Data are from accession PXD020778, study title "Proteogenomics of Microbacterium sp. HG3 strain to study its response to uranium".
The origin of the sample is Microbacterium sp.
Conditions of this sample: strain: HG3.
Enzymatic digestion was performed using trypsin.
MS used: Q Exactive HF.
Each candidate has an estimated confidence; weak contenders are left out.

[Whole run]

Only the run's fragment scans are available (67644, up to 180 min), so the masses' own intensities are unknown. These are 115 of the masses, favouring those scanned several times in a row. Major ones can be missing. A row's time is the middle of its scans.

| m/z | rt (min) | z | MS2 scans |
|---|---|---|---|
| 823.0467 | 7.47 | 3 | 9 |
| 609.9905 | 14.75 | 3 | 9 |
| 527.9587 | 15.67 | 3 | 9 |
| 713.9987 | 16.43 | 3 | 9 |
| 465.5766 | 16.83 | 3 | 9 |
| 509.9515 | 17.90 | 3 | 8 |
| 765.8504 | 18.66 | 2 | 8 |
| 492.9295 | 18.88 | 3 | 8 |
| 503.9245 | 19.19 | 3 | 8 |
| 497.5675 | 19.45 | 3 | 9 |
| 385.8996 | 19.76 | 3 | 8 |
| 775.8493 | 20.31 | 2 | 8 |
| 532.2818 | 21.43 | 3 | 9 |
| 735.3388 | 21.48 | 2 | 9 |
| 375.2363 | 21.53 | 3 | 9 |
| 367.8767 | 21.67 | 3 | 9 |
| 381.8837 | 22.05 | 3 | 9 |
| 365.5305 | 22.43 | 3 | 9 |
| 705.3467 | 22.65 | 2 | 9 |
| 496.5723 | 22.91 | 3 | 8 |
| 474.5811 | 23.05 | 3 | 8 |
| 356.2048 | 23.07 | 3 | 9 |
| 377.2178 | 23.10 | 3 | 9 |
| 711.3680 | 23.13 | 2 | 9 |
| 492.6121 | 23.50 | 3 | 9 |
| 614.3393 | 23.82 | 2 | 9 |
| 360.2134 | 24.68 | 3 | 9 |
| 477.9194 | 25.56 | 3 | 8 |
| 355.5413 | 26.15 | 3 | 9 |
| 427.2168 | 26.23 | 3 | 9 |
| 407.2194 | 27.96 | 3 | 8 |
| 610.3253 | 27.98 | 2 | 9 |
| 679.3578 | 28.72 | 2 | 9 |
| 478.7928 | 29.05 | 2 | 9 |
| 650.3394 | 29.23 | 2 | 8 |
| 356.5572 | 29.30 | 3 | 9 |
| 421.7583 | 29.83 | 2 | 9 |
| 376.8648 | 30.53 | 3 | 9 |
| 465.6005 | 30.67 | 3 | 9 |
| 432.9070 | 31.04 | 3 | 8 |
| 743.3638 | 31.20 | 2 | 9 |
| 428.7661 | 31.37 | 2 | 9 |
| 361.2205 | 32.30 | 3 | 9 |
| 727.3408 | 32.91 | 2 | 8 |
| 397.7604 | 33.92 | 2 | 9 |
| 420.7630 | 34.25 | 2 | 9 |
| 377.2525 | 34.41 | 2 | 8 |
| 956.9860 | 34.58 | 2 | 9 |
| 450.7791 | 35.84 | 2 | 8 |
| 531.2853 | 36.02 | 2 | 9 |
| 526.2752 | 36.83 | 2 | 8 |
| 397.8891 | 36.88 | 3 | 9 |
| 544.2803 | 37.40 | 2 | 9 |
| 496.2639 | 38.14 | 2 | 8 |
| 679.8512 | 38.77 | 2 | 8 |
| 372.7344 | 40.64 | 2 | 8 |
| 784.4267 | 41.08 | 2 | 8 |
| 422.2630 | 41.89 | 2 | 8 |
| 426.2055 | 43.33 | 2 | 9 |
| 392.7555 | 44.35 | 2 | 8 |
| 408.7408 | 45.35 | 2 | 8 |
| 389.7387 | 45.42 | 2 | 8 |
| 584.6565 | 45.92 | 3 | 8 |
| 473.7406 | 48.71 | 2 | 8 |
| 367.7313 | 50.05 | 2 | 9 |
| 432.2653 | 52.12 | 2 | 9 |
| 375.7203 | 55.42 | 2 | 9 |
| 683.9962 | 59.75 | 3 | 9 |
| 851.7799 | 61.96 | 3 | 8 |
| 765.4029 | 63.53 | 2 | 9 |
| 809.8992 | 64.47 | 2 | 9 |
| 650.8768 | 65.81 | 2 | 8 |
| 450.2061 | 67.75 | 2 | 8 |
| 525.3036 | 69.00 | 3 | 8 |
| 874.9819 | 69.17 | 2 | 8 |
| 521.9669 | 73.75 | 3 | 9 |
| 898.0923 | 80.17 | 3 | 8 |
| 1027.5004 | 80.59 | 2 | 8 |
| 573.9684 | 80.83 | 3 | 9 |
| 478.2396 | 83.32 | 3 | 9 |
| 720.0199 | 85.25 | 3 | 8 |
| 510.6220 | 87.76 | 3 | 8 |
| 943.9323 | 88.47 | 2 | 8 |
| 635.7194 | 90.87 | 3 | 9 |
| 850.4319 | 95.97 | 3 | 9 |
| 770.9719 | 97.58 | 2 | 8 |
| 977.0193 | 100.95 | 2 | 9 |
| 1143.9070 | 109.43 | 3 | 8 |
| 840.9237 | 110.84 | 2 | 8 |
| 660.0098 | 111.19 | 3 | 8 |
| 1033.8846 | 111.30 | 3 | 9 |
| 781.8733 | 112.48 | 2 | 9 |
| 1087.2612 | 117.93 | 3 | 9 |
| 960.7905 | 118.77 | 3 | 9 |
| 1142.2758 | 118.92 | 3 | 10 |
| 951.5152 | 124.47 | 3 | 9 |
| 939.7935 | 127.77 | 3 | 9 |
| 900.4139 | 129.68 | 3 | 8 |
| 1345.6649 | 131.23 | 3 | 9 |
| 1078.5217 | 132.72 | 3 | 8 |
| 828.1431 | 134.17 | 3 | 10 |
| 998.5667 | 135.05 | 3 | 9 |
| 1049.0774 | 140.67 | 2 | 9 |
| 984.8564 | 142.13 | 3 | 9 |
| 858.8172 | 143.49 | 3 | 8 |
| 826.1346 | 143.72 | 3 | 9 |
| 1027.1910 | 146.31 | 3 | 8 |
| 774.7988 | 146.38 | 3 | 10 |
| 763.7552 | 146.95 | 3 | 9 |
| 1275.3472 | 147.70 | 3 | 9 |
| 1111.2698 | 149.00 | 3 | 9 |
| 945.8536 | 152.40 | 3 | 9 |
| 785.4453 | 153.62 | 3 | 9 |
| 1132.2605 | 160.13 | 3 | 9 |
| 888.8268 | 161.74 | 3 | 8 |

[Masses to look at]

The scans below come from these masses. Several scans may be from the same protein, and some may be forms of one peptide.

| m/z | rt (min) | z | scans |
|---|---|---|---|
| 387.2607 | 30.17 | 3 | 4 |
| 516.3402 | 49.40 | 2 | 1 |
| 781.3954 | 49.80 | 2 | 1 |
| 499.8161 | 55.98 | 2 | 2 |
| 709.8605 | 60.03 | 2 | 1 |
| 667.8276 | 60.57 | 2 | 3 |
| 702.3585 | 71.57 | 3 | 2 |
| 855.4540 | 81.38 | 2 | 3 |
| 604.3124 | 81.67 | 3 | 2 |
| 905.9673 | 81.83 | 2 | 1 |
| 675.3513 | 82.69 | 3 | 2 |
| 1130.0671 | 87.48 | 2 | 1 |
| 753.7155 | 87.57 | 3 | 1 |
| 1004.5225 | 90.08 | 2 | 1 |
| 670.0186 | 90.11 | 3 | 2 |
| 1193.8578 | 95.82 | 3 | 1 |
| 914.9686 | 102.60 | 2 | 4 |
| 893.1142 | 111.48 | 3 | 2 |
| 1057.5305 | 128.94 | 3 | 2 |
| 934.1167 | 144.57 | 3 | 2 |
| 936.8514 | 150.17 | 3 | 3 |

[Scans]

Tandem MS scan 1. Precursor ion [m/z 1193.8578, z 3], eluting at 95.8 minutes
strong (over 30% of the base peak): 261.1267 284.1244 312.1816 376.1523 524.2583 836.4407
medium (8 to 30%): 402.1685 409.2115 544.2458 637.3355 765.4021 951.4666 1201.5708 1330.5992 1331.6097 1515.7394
Ions assigned: 312.18 [y2 +HR]; 524.26 [y4 +PD]; 637.34 [y5 +L]; 765.40 [y6 +Q]; 284.12 [int. DPA]
Peptide call: MIDPALADAGLGDAEDDDFDAIESYDSQLPDHR via the M+2 peak - 60%
From: Polyphosphate kinase (ppk, A0AAJ5V9S4, Microbacterium maritypicum), if the peptide is right

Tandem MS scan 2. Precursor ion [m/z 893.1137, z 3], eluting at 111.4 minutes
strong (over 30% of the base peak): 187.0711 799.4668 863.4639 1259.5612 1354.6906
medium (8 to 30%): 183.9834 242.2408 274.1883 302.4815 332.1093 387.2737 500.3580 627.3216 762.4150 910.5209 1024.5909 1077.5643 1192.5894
Ions assigned: 274.19 [y2 +VR]; 387.27 [y3 +L]; 500.36 [y4 +L]; 762.42 [y6 +M[+15.9949]D]; 863.46 [y7 +T]; 1077.56 [y9 +DV]; 1192.59 [y10 +D]; 910.52 [b8]; 1354.69 [b12]; 799.47 [y7-CH4SO]; 332.11 [int. TDD]
Peptide call: FGPPIRLEITDDMDDVTM[+15.9949]DLLVR - 90%
From: Polyphosphate kinase (ppk, A0AAJ5V9S4, Microbacterium maritypicum)

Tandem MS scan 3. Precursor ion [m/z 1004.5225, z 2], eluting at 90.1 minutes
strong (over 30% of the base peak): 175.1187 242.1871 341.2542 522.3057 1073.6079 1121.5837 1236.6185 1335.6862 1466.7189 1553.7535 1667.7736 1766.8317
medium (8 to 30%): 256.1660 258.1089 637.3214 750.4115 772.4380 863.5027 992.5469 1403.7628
Ions assigned: 175.12 [y1 +R]; 522.31 [y4 +ALY]; 637.32 [y5 +D]; 750.41 [y6 +I]; 863.50 [y7 +I]; 992.55 [y8 +E]; 1121.58 [y9 +E]; 1236.62 [y10 +D]; 1335.69 [y11 +V]; 1466.72 [y12 +M]; 1553.75 [y13 +S]; 1667.77 [y14 +N]; 1766.83 [y15 +V]; 242.19 [b2 +IK]; 341.25 [b3 +V]; 772.44 [b7]
Peptide call: IKVNSMVDEEIIDALYR - 99%
From: Polyphosphate kinase (ppk, A0AAJ5V9S4, Microbacterium maritypicum)

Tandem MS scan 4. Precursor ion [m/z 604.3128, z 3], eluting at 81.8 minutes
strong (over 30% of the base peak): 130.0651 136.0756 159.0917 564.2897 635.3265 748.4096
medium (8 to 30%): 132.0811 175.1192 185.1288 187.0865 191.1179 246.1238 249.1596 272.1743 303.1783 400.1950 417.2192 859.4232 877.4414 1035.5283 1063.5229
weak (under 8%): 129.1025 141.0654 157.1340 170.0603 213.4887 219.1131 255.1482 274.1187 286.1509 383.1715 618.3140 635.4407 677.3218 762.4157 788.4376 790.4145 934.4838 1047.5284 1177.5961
Ions assigned: 175.12 [y1 +R]; 303.18 [y2 +Q]; 417.22 [y3 +N]; 564.29 [y4 +F]; 635.33 [y5 +A]; 748.41 [y6 +L]; 934.48 [y7 +W]; 677.32 [b5]; 790.41 [b6 +I]; 877.44 [b7 +S]; 1063.52 [b8 +W]; 286.15 [y2-NH3]; 400.20 [y3-NH3]; 859.42 [b7-H2O]; 249.16 [a2]; 762.42 [a6]; 1035.53 [a8]; 157.13 [int. LA-CO]; 185.13 [int. LA]; 191.12 [int. AF-CO]; 219.11 [int. AF]; 246.12 [int. SW-CO]; 274.12 [int. SW]; 136.08 [immonium Y]; 159.09 [immonium W]
Peptide call: YLDREISWLAFNQR - 50%; else YLDRELSWLAFNQR - 50%
Mass alone cannot separate the I and L versions.
From: Polyphosphate kinase (ppk, A0AAJ5V9S4, Microbacterium maritypicum)

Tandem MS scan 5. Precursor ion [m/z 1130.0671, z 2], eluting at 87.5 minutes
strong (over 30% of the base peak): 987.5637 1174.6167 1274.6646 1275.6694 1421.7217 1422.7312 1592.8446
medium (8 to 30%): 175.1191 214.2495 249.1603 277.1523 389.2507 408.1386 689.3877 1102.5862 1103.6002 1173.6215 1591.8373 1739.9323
Ions assigned: 175.12 [y1 +R]; 389.25 [y3 +LT]; 689.39 [y6 +GKD]; 987.56 [y9 +AQV]; 1102.59 [y10 +D]; 1173.62 [y11 +A]; 1274.66 [y12 +T]; 1421.72 [y13 +F]; 1591.84 [y15 +GL]; 277.15 [b2 +IY]; 249.16 [a2]; 408.14 [int. YED]; 1275.67 [y12 M+1]; 1422.73 [y13 M+1]
Peptide call: IYEDFGLFTADAQVGKDLTR - 99%
From: Polyphosphate kinase (ppk, A0AAJ5V9S4, Microbacterium maritypicum)

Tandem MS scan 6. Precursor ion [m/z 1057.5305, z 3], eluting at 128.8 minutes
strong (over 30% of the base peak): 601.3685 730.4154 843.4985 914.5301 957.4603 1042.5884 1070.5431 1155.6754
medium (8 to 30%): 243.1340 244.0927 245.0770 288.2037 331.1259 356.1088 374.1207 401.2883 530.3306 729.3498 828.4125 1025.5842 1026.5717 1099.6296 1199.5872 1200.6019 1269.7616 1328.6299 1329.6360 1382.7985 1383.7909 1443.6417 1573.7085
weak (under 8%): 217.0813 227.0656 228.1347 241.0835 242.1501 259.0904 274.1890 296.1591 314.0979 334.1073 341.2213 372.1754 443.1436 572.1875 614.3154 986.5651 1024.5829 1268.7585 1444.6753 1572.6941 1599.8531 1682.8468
Ions assigned: 288.20 [y2 +LR]; 401.29 [y3 +L]; 530.33 [y4 +E]; 601.37 [y5 +A]; 730.42 [y6 +E]; 843.50 [y7 +L]; 914.53 [y8 +A]; 1042.59 [y9 +Q]; 1155.68 [y10 +I]; 1268.76 [y11 +L]; 1382.80 [y12 +N]; 614.32 [b5]; 729.35 [b6 +D]; 828.41 [b7 +V]; 957.46 [b8 +E]; 1070.54 [b9 +I]; 1199.59 [b10 +E]; 1328.63 [b11 +E]; 1443.64 [b12 +D]; 1572.69 [b13 +E]; 1024.58 [y9-H2O]; 217.08 [int. ES]; 227.07 [int. ED-H2O]; 228.13 [int. NL]; 241.08 [int. EE-H2O]; 242.15 [int. IQ]; 243.13 [int. EI]; 244.09 [int. NE]; 245.08 [int. ED]; 259.09 [int. EE]; 331.13 [int. SEN]; 356.11 [int. EED-H2O]; 372.18 [int. EIE]; 374.12 [int. EED]; 1329.64 [b11 M+1]; 1383.79 [y12 M+1]
Peptide call: LTRNEDVEIEEDESENLIQALEAELLR - 99%
From: Polyphosphate kinase (ppk, A0AAJ5V9S4, Microbacterium maritypicum)

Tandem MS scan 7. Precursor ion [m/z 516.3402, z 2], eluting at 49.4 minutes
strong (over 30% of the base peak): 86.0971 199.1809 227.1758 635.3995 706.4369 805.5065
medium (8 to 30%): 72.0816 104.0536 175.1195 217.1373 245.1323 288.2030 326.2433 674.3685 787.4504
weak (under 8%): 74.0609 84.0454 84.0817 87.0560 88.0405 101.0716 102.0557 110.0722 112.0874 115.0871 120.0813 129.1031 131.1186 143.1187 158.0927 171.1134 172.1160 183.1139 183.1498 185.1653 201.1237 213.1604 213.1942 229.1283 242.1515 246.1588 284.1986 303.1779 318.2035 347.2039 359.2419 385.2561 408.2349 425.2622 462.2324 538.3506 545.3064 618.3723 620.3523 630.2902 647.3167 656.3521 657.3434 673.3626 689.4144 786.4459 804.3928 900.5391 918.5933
Ions assigned: 175.12 [y1 +R]; 288.20 [y2 +L]; 425.26 [y3 +H]; 538.35 [y4 +L]; 635.40 [y5 +P]; 318.20 [y5^2]; 706.44 [y6 +A]; 805.51 [y7 +V]; 918.59 [y8 +L]; 227.18 [b2 +LL]; 326.24 [b3 +V]; 158.09 [y1-NH3]; 408.23 [y3-NH3]; 618.37 [y5-NH3]; 689.41 [y6-NH3]; 199.18 [a2]; 143.12 [int. VA-CO]; 171.11 [int. VA]; 185.17 [int. LV-CO]; 213.16 [int. LV]; 284.20 [int. LVA]; 72.08 [immonium V]; 86.10 [immonium L/I]; 110.07 [immonium H]; 112.09 [immonium R-NH3]
Peptide call: LLVAPLHLR - 99%
From: Polyphosphate kinase (ppk, A0AAJ5V9S4, Microbacterium maritypicum)

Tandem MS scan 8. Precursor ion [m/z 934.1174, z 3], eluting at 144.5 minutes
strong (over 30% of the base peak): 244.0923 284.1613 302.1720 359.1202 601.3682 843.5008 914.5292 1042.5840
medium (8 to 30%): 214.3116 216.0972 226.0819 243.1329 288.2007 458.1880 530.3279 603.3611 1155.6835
Relative to scan 6, this peptide measures about 370.24 Da lighter. The peaks in common include that scan's y2, y4, y5, y7, y8, y9 and y10. Moved by the same mass: scan 6's b6 to 359.12 (b3 here).
Ions assigned: 288.20 [y2 +LR]; 530.33 [y4 +EL]; 601.37 [y5 +A]; 843.50 [y7 +LE]; 914.53 [y8 +A]; 1042.58 [y9 +Q]; 1155.68 [y10 +I]; 244.09 [b2 +NE]; 359.12 [b3 +D]; 458.19 [b4 +V]; 226.08 [b2-H2O]; 216.10 [a2]; 243.13 [int. EI]
Peptide call: NEDVEIEEDESENLIQALEAELLR - 90%
From: Polyphosphate kinase (ppk, A0AAJ5V9S4, Microbacterium maritypicum)

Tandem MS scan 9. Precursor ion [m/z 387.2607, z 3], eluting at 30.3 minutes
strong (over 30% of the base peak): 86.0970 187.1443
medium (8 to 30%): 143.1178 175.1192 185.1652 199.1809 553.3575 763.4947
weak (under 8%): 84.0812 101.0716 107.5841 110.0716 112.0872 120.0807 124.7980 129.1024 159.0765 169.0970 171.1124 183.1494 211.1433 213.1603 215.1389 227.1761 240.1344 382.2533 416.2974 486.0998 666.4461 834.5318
Relative to scan 7, the neutral mass is about 128.09 Da heavier. Recurring here: that scan's b2. Shifted by that mass, divided by the ion's charge: scan 7's y2 to 416.30 (y3 here), y3 to 553.36 (y4 here), y4 to 666.45 (y5 here), y5 to 763.49 (y6 here), y5^2 to 382.25 (y6^2 here).
Ions assigned: 416.30 [y3 +LRK]; 553.36 [y4 +H]; 666.45 [y5 +L]; 763.49 [y6 +P]; 382.25 [y6^2]; 834.53 [y7 +A]; 227.18 [b2 +LL]; 129.10 [y1-H2O]; 199.18 [a2]; 143.12 [int. VA-CO]; 169.10 [int. AP]; 171.11 [int. VA]; 183.15 [int. PL-CO]; 185.17 [int. LV-CO]; 211.14 [int. PL]; 213.16 [int. LV]; 84.08 [immonium K-NH3]; 86.10 [immonium L/I]; 110.07 [immonium H]; 112.09 [immonium R-NH3]
Peptide call: LLVAPLHLRK - 99%
From: Polyphosphate kinase (ppk, A0AAJ5V9S4, Microbacterium maritypicum)

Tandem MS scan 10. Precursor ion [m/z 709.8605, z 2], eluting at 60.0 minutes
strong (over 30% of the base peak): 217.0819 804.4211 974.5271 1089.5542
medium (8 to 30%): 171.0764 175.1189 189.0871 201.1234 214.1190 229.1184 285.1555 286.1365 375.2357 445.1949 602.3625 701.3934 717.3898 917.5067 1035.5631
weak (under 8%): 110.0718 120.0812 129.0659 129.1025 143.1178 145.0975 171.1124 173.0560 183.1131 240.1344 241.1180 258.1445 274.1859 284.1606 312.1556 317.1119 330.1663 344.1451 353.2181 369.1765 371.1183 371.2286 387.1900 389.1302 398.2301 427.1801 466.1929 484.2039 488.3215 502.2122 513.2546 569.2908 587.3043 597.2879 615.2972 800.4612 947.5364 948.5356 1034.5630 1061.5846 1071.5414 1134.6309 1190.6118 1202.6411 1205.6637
Ions assigned: 175.12 [y1 +R]; 274.19 [y2 +V]; 375.24 [y3 +T]; 488.32 [y4 +I]; 602.36 [y5 +N]; 717.39 [y6 +D]; 804.42 [y7 +S]; 917.51 [y8 +I]; 974.53 [y9 +G]; 1089.55 [y10 +D]; 1202.64 [y11 +L]; 217.08 [b2 +TD]; 330.17 [b3 +L]; 445.19 [b4 +D]; 502.21 [b5 +G]; 615.30 [b6 +I]; 1071.54 [y10-H2O]; 312.16 [b3-H2O]; 427.18 [b4-H2O]; 484.20 [b5-H2O]; 597.29 [b6-H2O]; 189.09 [a2]; 587.30 [a6]; 143.12 [int. GI-CO]; 171.11 [int. GI]; 173.06 [int. DG]; 183.11 [int. IS-H2O]; 201.12 [int. IS]; 229.12 [int. DL]; 240.13 [int. GIS-H2O]; 258.14 [int. GIS]; 317.11 [int. SDN]; 344.15 [int. DLD]
Peptide call: TDLDGISDNITVR - 99%
From: Polyphosphate kinase (ppk, A0AAJ5V9S4, Microbacterium maritypicum)
Apparently also in the isolation window: VNAVSFVGSTPIAR, 2+, precursor 709.39. Ions: 214.12 [b2]; 285.16 [b3]; 701.39 [y7]; 800.46 [y8]; 947.54 [y9]; 1034.56 [y10]

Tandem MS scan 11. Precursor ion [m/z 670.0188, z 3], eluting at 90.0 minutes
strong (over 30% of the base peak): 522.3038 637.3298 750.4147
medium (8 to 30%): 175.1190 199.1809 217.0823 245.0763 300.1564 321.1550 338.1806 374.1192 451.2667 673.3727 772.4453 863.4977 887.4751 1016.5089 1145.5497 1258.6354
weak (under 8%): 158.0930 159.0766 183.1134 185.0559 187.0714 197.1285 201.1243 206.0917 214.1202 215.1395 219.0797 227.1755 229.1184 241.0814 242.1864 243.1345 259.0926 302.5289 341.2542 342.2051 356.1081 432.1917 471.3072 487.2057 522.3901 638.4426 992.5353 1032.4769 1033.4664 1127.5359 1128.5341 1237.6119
Same neutral mass as scan 3, in a different charge state and at about the same time. The peaks in common include that scan's b3, b7, y1, y4, y5, y6, y7 and y8.
Ions assigned: 175.12 [y1 +R]; 338.18 [y2 +Y]; 451.27 [y3 +L]; 522.30 [y4 +A]; 637.33 [y5 +D]; 750.41 [y6 +I]; 863.50 [y7 +I]; 992.54 [y8 +E]; 242.19 [b2 +IK]; 341.25 [b3 +V]; 673.37 [b6 +NSM]; 772.45 [b7 +V]; 1016.51 [b9 +DE]; 1145.55 [b10 +E]; 1258.64 [b11 +I]; 158.09 [y1-NH3]; 321.16 [y2-NH3]; 1127.54 [b10-H2O]; 1128.53 [b10-NH3]; 159.08 [int. DA-CO]; 187.07 [int. DA]; 199.18 [int. II-CO]; 201.12 [int. ID-CO]; 214.12 [int. VN]; 215.14 [int. EI-CO]; 217.08 [int. DE-CO]; 219.08 [int. SM]; 227.18 [int. II]; 229.12 [int. ID]; 241.08 [int. EE-H2O]; 243.13 [int. EI]; 245.08 [int. DE]; 259.09 [int. EE]; 300.16 [int. IDA]; 342.21 [int. IID]; 356.11 [int. DEE-H2O]; 374.12 [int. DEE]; 432.19 [int. VNSM]; 487.21 [int. DEEI]
Peptide call: IKVNSMVDEEIIDALYR - 99%
From: Polyphosphate kinase (ppk, A0AAJ5V9S4, Microbacterium maritypicum)

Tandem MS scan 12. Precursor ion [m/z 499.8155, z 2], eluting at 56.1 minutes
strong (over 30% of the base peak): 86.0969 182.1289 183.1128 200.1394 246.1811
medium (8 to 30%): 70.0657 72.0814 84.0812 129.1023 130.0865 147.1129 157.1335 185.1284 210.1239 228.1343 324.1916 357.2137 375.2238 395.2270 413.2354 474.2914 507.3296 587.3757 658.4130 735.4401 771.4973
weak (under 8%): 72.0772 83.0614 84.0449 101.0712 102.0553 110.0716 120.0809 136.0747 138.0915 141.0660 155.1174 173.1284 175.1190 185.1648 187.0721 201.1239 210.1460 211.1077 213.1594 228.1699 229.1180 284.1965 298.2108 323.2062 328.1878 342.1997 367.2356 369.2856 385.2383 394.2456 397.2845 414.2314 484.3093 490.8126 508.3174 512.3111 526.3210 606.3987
Ions assigned: 147.11 [y1 +K]; 246.18 [y2 +V]; 375.22 [y3 +E]; 474.29 [y4 +V]; 587.38 [y5 +L]; 658.41 [y6 +A]; 771.50 [y7 +L]; 228.13 [b2 +QV]; 129.10 [y1-H2O]; 130.09 [y1-NH3]; 228.17 [y2-H2O]; 357.21 [y3-H2O]; 210.12 [b2-H2O]; 211.11 [b2-NH3]; 323.21 [b3-H2O]; 324.19 [b3-NH3]; 394.25 [b4-H2O]; 395.23 [b4-NH3]; 507.33 [b5-H2O]; 508.32 [b5-NH3]; 606.40 [b6-H2O]; 735.44 [b7-H2O]; 101.07 [a1]; 200.14 [a2]; 490.81 [parent-H2O^2]; 157.13 [int. LA-CO]; 185.13 [int. LA]; 185.16 [int. VL-CO]; 201.12 [int. VE-CO]; 213.16 [int. VL]; 229.12 [int. VE]; 284.20 [int. VLA]; 298.21 [int. LAL]; 328.19 [int. VEV]; 342.20 [int. LVE]; 72.08 [immonium V]; 84.04 [immonium E-H2O]; 84.08 [immonium K-NH3]; 86.10 [immonium L/I]; 102.06 [immonium E]
Peptide call: QVLALVEVK - 99%
From: Polyphosphate kinase (ppk, A0AAJ5V9S4, Microbacterium maritypicum)

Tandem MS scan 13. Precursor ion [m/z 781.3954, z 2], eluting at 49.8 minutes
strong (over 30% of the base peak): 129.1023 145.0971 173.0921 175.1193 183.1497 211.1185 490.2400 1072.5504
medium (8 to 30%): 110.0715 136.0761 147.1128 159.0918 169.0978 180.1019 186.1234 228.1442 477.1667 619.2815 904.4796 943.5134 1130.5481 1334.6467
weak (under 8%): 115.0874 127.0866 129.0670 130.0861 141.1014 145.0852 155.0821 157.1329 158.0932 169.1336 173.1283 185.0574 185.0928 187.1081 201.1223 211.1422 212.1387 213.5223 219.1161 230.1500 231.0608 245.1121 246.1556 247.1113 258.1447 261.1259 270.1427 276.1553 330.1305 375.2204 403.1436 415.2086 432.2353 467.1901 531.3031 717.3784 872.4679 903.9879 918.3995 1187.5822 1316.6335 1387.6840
Ions assigned: 175.12 [y1 +R]; 246.16 [y2 +A]; 432.24 [y3 +W]; 531.30 [y4 +V]; 872.47 [y7 +NNI]; 943.51 [y8 +A]; 1072.55 [y9 +E]; 1187.58 [y10 +D]; 1334.65 [y11 +F]; 228.14 [b2 +AR]; 375.22 [b3 +F]; 490.24 [b4 +D]; 619.28 [b5 +E]; 918.40 [b8 +ANN]; 1130.55 [b10 +IV]; 1316.63 [b11 +W]; 1387.68 [b12 +A]; 158.09 [y1-NH3]; 415.21 [y3-NH3]; 211.12 [b2-NH3]; 159.09 [immonium W]
Peptide call: ARFDEANNIVWAR - 99%
From: Polyphosphate kinase (ppk, A0AAJ5V9S4, Microbacterium maritypicum)

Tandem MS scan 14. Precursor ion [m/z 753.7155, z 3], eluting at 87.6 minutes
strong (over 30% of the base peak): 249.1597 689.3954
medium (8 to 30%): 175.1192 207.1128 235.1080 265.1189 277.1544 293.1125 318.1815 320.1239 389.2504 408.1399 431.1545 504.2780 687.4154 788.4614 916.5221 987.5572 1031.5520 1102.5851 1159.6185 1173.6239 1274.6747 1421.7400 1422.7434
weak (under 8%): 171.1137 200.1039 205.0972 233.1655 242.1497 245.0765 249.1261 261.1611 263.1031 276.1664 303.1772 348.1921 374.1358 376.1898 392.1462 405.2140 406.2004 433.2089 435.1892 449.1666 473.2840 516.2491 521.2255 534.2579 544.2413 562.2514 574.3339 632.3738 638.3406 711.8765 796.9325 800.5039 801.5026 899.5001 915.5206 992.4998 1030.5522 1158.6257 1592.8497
The same neutral mass as scan 5, in a different charge state and at about the same time. Shared peaks include that scan's y1, y3, y6, y9, y10, y11, y12 and y13.
Ions assigned: 175.12 [y1 +R]; 276.17 [y2 +T]; 389.25 [y3 +L]; 504.28 [y4 +D]; 632.37 [y5 +K]; 689.40 [y6 +G]; 788.46 [y7 +V]; 916.52 [y8 +Q]; 987.56 [y9 +A]; 1102.59 [y10 +D]; 1173.62 [y11 +A]; 1274.67 [y12 +T]; 1421.74 [y13 +F]; 277.15 [b2 +IY]; 406.20 [b3 +E]; 521.23 [b4 +D]; 899.50 [y8-NH3]; 249.16 [a2]; 171.11 [int. GL]; 200.10 [int. AQ]; 205.10 [int. FG]; 233.17 [int. LF-CO]; 245.08 [int. ED]; 249.13 [int. FT]; 261.16 [int. LF]; 263.10 [int. DF]; 265.12 [int. YE-CO]; 293.11 [int. YE]; 318.18 [int. FGL]; 320.12 [int. DFG]; 374.14 [int. EDF-H2O]; 392.15 [int. EDF]; 408.14 [int. YED]; 433.21 [int. DFGL]; 435.19 [int. FTAD]; 449.17 [int. EDFG]; 1422.74 [y13 M+1]
Peptide call: IYEDFGLFTADAQVGKDLTR - 99%
From: Polyphosphate kinase (ppk, A0AAJ5V9S4, Microbacterium maritypicum)
Apparently also in the isolation window: SFLQDDILTAVQR, 2+, precursor 753.40. Ions: 235.11 [b2]; 303.18 [y2]; 348.19 [b3]; 473.28 [y4]; 574.33 [y5]; 687.42 [y6]; 800.50 [y7]; 915.52 [y8]; 1030.55 [y9]

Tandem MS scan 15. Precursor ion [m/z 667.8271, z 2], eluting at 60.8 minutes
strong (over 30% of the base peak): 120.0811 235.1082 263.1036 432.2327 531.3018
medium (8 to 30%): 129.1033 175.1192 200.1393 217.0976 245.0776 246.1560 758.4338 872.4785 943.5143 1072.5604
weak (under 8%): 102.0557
Compared with scan 13, the neutral mass is about 227.14 Da lighter. Recurring here: that scan's y1, y2, y3, y4, y7, y8 and y9. Shifted by that mass: scan 13's b4 to 263.10 (b2 here).
Ions assigned: 175.12 [y1 +R]; 246.16 [y2 +A]; 432.23 [y3 +W]; 531.30 [y4 +V]; 758.43 [y6 +NI]; 872.48 [y7 +N]; 943.51 [y8 +A]; 1072.56 [y9 +E]; 263.10 [b2 +FD]; 235.11 [a2]; 245.08 [int. DE]; 102.06 [immonium E]; 120.08 [immonium F]
Peptide call: FDEANNIVWAR - 99%
From: Polyphosphate kinase (ppk, A0AAJ5V9S4, Microbacterium maritypicum)

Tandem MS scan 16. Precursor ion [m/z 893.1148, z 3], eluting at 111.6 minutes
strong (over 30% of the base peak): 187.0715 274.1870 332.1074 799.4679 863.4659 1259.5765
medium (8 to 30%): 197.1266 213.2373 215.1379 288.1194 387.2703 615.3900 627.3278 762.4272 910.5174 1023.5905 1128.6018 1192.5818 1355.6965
The same precursor as scan 2 and at about the same time. Shared peaks include scan 2's b8, y2, y3, y6, y7 and y10.
Ions assigned: 274.19 [y2 +VR]; 387.27 [y3 +L]; 615.39 [y5 +DL]; 762.43 [y6 +M[+15.9949]]; 863.47 [y7 +T]; 1192.58 [y10 +DDV]; 910.52 [b8]; 1023.59 [b9 +I]; 799.47 [y7-CH4SO]; 197.13 [int. IT-H2O]; 215.14 [int. IT]; 332.11 [int. TDD]
Peptide call: FGPPIRLEITDDMDDVTM[+15.9949]DLLVR - 90%
From: Polyphosphate kinase (ppk, A0AAJ5V9S4, Microbacterium maritypicum)

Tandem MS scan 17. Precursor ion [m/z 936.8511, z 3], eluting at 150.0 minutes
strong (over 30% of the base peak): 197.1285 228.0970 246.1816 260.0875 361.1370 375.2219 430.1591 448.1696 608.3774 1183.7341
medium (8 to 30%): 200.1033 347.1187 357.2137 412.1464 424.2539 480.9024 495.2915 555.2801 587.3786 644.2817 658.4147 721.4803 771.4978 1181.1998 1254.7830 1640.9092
Compared with scan 12, this peptide measures about 1809.92 Da heavier. Recurring here: that scan's y2, y3, y5, y6 and y7.
Ions assigned: 246.18 [y2 +VK]; 375.22 [y3 +E]; 587.38 [y5 +LV]; 658.41 [y6 +A]; 771.50 [y7 +L]; 1183.73 [y11]; 1254.78 [y12 +A]; 1640.91 [y16]; 1181.20 [y23^2]; 361.14 [b4]; 448.17 [b5 +S]; 644.28 [b7 +PV]; 357.21 [y3-H2O]; 228.10 [b3-H2O]; 430.16 [b5-H2O]; 197.13 [int. PV]; 200.10 [int. QA]; 260.09 [int. SGD]; 347.12 [int. SGDS]; 424.25 [int. PVVQ]; 495.29 [int. PVVQA]; 608.38 [int. PVVQAL]
Peptide call: TSGDSPVVQALIDAAEAGKQVLALVEVK - 90%
From: Polyphosphate kinase (ppk, A0AAJ5V9S4, Microbacterium maritypicum)

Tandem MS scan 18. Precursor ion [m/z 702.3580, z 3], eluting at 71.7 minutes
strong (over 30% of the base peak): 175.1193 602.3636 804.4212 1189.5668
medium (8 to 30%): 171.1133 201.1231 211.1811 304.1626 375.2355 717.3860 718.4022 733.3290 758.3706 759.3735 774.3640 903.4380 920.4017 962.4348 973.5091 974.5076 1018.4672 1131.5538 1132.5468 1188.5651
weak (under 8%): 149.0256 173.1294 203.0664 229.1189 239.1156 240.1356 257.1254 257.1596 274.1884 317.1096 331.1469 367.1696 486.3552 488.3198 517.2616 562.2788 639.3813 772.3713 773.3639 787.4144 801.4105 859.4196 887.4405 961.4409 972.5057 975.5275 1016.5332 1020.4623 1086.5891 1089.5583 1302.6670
Compared with scan 10, the neutral mass is about 686.35 Da heavier. The peaks in common include scan 10's y1, y2, y3, y4, y5, y6, y7 and y10. Shifted by that mass: that scan's b2 to 903.44 (b8 here), b3 to 1016.53 (b9 here), b4 to 1131.55 (b10 here), b5 to 1188.57 (b11 here).
Ions assigned: 175.12 [y1 +R]; 274.19 [y2 +V]; 375.24 [y3 +T]; 488.32 [y4 +I]; 602.36 [y5 +N]; 717.39 [y6 +D]; 804.42 [y7 +S]; 1089.56 [y10 +DGI]; 171.11 [b2 +GI]; 331.15 [b3 +C[+57.0215]]; 903.44 [b8]; 1016.53 [b9 +L]; 1131.55 [b10 +D]; 1188.57 [b11 +G]; 257.16 [y2-NH3]; 173.13 [int. SL-CO]; 201.12 [int. SL]; 203.07 [int. SD]; 229.12 [int. DL]; 317.11 [int. SDN]; 1189.57 [b11 M+1]
Peptide call: GIC[+57.0215]SLRTDLDGISDNITVR - 99%
From: Polyphosphate kinase (ppk, A0AAJ5V9S4, Microbacterium maritypicum)
Apparently also in the isolation window: THQYELM[+15.9949]VILTPEIDER, 3+, precursor 701.69. Ions: 239.12 [b2]; 304.16 [y2]; 758.37 [y6]; 859.42 [y7]; 972.51 [y8]; 1018.47 [b8]

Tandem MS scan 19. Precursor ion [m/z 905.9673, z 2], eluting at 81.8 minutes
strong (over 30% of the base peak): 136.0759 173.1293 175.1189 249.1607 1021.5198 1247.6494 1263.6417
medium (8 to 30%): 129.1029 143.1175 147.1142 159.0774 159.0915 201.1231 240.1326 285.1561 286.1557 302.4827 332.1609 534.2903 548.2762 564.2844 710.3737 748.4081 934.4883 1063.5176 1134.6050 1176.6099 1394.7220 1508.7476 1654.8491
Ions assigned: 175.12 [y1 +R]; 564.28 [y4 +FNQ]; 748.41 [y6 +LA]; 934.49 [y7 +W]; 1021.52 [y8 +S]; 1134.61 [y9 +I]; 1263.64 [y10 +E]; 710.37 [y11^2 +R]; 548.28 [b4]; 1063.52 [b8]; 1176.61 [b9 +L]; 1247.65 [b10 +A]; 1394.72 [b11 +F]; 1508.75 [b12 +N]; 286.16 [y2-NH3]; 249.16 [a2]; 173.13 [int. IS-CO]; 201.12 [int. IS]; 136.08 [immonium Y]; 159.09 [immonium W]
Peptide call: YLDREISWLAFNQR - 50%; else YLDRELSWLAFNQR - 50%
Mass alone cannot separate the I and L versions.
From: Polyphosphate kinase (ppk, A0AAJ5V9S4, Microbacterium maritypicum)

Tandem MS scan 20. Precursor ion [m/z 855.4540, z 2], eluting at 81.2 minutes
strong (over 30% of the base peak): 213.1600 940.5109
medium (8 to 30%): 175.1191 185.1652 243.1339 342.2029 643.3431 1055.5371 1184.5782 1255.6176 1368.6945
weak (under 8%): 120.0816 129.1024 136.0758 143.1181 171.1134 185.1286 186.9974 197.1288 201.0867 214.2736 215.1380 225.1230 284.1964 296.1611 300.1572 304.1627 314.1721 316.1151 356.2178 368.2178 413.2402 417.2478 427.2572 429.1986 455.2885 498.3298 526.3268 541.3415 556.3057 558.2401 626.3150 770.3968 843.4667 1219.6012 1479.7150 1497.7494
Ions assigned: 175.12 [y1 +R]; 304.16 [y2 +E]; 417.25 [y3 +L]; 643.34 [y5 +PE]; 843.47 [y7 +SL]; 940.51 [y8 +P]; 1055.54 [y9 +D]; 1184.58 [y10 +E]; 1255.62 [y11 +A]; 1368.69 [y12 +L]; 1497.75 [y13 +E]; 213.16 [b2 +VL]; 342.20 [b3 +E]; 455.29 [b4 +L]; 526.33 [b5 +A]; 770.40 [b7 +ED]; 626.32 [y5-NH3]; 185.17 [a2]; 498.33 [a5]; 185.13 [int. LA]; 201.09 [int. AE]; 215.14 [int. LE-CO]; 225.12 [int. LE-H2O]; 243.13 [int. LE]; 296.16 [int. ELA-H2O]; 314.17 [int. ELA]; 316.12 [int. AED]; 356.22 [int. LEL]; 427.26 [int. LELA]; 429.20 [int. LAED]
Peptide call: VLELAEDPSLPELER - 99%
From: Polyphosphate kinase (ppk, A0AAJ5V9S4, Microbacterium maritypicum)

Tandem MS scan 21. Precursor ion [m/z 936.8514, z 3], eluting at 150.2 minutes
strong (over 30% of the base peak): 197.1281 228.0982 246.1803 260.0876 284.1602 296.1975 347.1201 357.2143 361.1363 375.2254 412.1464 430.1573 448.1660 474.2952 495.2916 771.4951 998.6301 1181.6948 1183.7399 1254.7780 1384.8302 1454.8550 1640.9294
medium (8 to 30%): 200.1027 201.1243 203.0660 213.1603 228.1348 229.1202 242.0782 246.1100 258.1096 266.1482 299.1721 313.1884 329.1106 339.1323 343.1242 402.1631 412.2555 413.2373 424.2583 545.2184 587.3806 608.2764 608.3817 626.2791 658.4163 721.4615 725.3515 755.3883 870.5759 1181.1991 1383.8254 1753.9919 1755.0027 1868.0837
Same precursor as scan 17 and at about the same time. The peaks in common include that scan's y3, y5, y6, y7, y11, y12, y16 and y23^2.
Ions assigned: 246.18 [y2 +VK]; 375.23 [y3 +E]; 474.30 [y4 +V]; 587.38 [y5 +L]; 658.42 [y6 +A]; 771.50 [y7 +L]; 870.58 [y8 +V]; 998.63 [y9 +Q]; 1183.74 [y11 +GK]; 1254.78 [y12 +A]; 1383.83 [y13 +E]; 1454.86 [y14 +A]; 1640.93 [y16 +DA]; 1753.99 [y17 +I]; 1181.20 [y23^2]; 246.11 [b3 +TSG]; 361.14 [b4 +D]; 448.17 [b5 +S]; 545.22 [b6 +P]; 357.21 [y3-H2O]; 228.10 [b3-H2O]; 343.12 [b4-H2O]; 430.16 [b5-H2O]; 626.28 [b7-H2O]; 725.35 [b8-H2O]; 197.13 [int. PV]; 200.10 [int. QA]; 201.12 [int. ID-CO]; 203.07 [int. DS]; 213.16 [int. VL]; 228.13 [int. VQ]; 229.12 [int. ID]; 242.08 [int. SGD-H2O]; 258.11 [int. DAA]; 260.09 [int. SGD]; 284.16 [int. SPV]; 296.20 [int. PVV]; 299.17 [int. VQA]; 313.19 [int. QAL]; 347.12 [int. SGDS]; 412.26 [int. VQAL]; 424.26 [int. PVVQ]; 495.29 [int. PVVQA]; 608.38 [int. PVVQAL]; 1755.00 [y17 M+1]
Peptide call: TSGDSPVVQALIDAAEAGKQVLALVEVK - 99%
From: Polyphosphate kinase (ppk, A0AAJ5V9S4, Microbacterium maritypicum)

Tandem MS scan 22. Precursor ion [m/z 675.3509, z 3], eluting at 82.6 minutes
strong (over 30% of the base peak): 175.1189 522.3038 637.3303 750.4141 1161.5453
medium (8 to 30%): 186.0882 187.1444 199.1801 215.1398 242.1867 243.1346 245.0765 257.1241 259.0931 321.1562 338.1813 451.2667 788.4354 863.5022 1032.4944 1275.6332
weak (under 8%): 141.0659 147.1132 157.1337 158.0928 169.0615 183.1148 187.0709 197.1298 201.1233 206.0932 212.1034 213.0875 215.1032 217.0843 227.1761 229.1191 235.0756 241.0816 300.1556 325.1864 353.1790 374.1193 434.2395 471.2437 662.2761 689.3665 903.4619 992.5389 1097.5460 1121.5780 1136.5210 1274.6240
Against scan 11, the neutral mass is about 16.00 Da heavier. Shared peaks include scan 11's y1, y2, y3, y4, y5, y6, y7 and y8. Shifted by that mass: scan 11's b6 to 689.37, b7 to 788.44, b9 to 1032.49, b10 to 1161.55, b11 to 1274.62.
Ions assigned: 175.12 [y1 +R]; 338.18 [y2 +Y]; 451.27 [y3 +L]; 522.30 [y4 +A]; 637.33 [y5 +D]; 750.41 [y6 +I]; 863.50 [y7 +I]; 992.54 [y8 +E]; 1121.58 [y9 +E]; 242.19 [b2 +IK]; 689.37 [b6]; 788.44 [b7 +V]; 903.46 [b8 +D]; 1032.49 [b9 +E]; 1161.55 [b10 +E]; 1274.62 [b11 +I]; 158.09 [y1-NH3]; 321.16 [y2-NH3]; 434.24 [y3-NH3]; 1097.55 [b10-CH4SO]; 187.07 [int. DA]; 199.18 [int. II-CO]; 201.12 [int. ID-CO]; 215.10 [int. VD]; 215.14 [int. EI-CO]; 227.18 [int. II]; 229.12 [int. ID]; 235.08 [int. SM[+15.9949]]; 241.08 [int. EE-H2O]; 243.13 [int. EI]; 245.08 [int. DE]; 259.09 [int. EE]; 300.16 [int. IDA]; 374.12 [int. DEE]; 471.24 [int. EIID]
Peptide call: IKVNSM[+15.9949]VDEEIIDALYR - 99%
From: Polyphosphate kinase (ppk, A0AAJ5V9S4, Microbacterium maritypicum)

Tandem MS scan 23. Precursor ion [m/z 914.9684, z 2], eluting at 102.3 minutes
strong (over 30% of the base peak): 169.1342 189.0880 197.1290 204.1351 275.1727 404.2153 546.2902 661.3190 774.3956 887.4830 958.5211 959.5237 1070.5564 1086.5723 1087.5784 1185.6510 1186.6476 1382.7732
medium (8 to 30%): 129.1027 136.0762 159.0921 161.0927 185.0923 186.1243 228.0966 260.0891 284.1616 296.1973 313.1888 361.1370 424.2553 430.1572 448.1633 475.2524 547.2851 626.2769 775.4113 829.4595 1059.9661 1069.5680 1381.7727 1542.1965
Relative to scan 17, this peptide measures about 979.61 Da lighter. Recurring here: that scan's b4 and b5. Moved by the same mass: scan 17's y12 to 275.17 (y3 here).
Ions assigned: 204.14 [y2 +GK]; 275.17 [y3 +A]; 404.22 [y4 +E]; 475.25 [y5 +A]; 546.29 [y6 +A]; 661.32 [y7 +D]; 774.40 [y8 +I]; 887.48 [y9 +L]; 958.52 [y10 +A]; 1086.57 [y11 +Q]; 1185.65 [y12 +V]; 1381.77 [y14 +PV]; 189.09 [b2 +TS]; 361.14 [b4 +GD]; 448.16 [b5 +S]; 129.10 [y1-H2O]; 186.12 [y2-H2O]; 228.10 [b3-H2O]; 430.16 [b5-H2O]; 626.28 [b7-H2O]; 161.09 [a2]; 169.13 [int. PV-CO]; 185.09 [int. SP]; 197.13 [int. PV]; 260.09 [int. SGD]; 284.16 [int. SPV]; 296.20 [int. PVV]; 313.19 [int. QAL]; 424.26 [int. PVVQ]; 959.52 [y10 M+1]
Peptide call: TSGDSPVVQALIDAAEAGK - 99%
From: Polyphosphate kinase (ppk, A0AAJ5V9S4, Microbacterium maritypicum)

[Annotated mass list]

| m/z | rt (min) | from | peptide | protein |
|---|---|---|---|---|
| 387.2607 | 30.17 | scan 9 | LLVAPLHLRK | ppk |
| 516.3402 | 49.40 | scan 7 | LLVAPLHLR | ppk |
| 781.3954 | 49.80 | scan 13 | ARFDEANNIVWAR | ppk |
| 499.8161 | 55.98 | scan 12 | QVLALVEVK | ppk |
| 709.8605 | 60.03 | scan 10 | TDLDGISDNITVR | ppk |
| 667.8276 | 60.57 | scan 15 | FDEANNIVWAR | ppk |
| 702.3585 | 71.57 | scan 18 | GIC[+57.0215]SLRTDLDGISDNITVR | ppk |
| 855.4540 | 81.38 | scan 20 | VLELAEDPSLPELER | ppk |
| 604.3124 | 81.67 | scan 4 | YLDREISWLAFNQR (I or L uncertain) | ppk |
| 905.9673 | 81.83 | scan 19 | YLDREISWLAFNQR (I or L uncertain) | ppk |
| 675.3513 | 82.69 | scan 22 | IKVNSM[+15.9949]VDEEIIDALYR | ppk |
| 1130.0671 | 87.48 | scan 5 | IYEDFGLFTADAQVGKDLTR | ppk |
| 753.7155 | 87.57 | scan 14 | IYEDFGLFTADAQVGKDLTR | ppk |
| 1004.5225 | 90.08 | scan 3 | IKVNSMVDEEIIDALYR | ppk |
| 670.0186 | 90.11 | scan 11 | IKVNSMVDEEIIDALYR | ppk |
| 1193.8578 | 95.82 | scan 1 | MIDPALADAGLGDAEDDDFDAIESYDSQLPDHR via the M+2 peak (uncertain) | ppk, if the peptide is right |
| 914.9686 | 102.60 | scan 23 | TSGDSPVVQALIDAAEAGK | ppk |
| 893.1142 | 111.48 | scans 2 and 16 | FGPPIRLEITDDMDDVTM[+15.9949]DLLVR | ppk |
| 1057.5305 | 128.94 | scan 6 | LTRNEDVEIEEDESENLIQALEAELLR | ppk |
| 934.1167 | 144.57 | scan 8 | NEDVEIEEDESENLIQALEAELLR | ppk |
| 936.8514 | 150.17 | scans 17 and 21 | TSGDSPVVQALIDAAEAGKQVLALVEVK | ppk |

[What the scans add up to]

- Scans 2, 3, 4, 5, 6, 7, 8, 9, 10, 11, 12, 13, 14, 15, 16, 17, 18, 19, 20, 21, 22 and 23: 16 peptides of Polyphosphate kinase (ppk, A0AAJ5V9S4, Microbacterium maritypicum). These scans cover residues 34-62, 252-278, 281-303, 404-444, 495-514, 531-540, 563-579 and 593-611 of its 721 residues. Scan 1 may belong here too.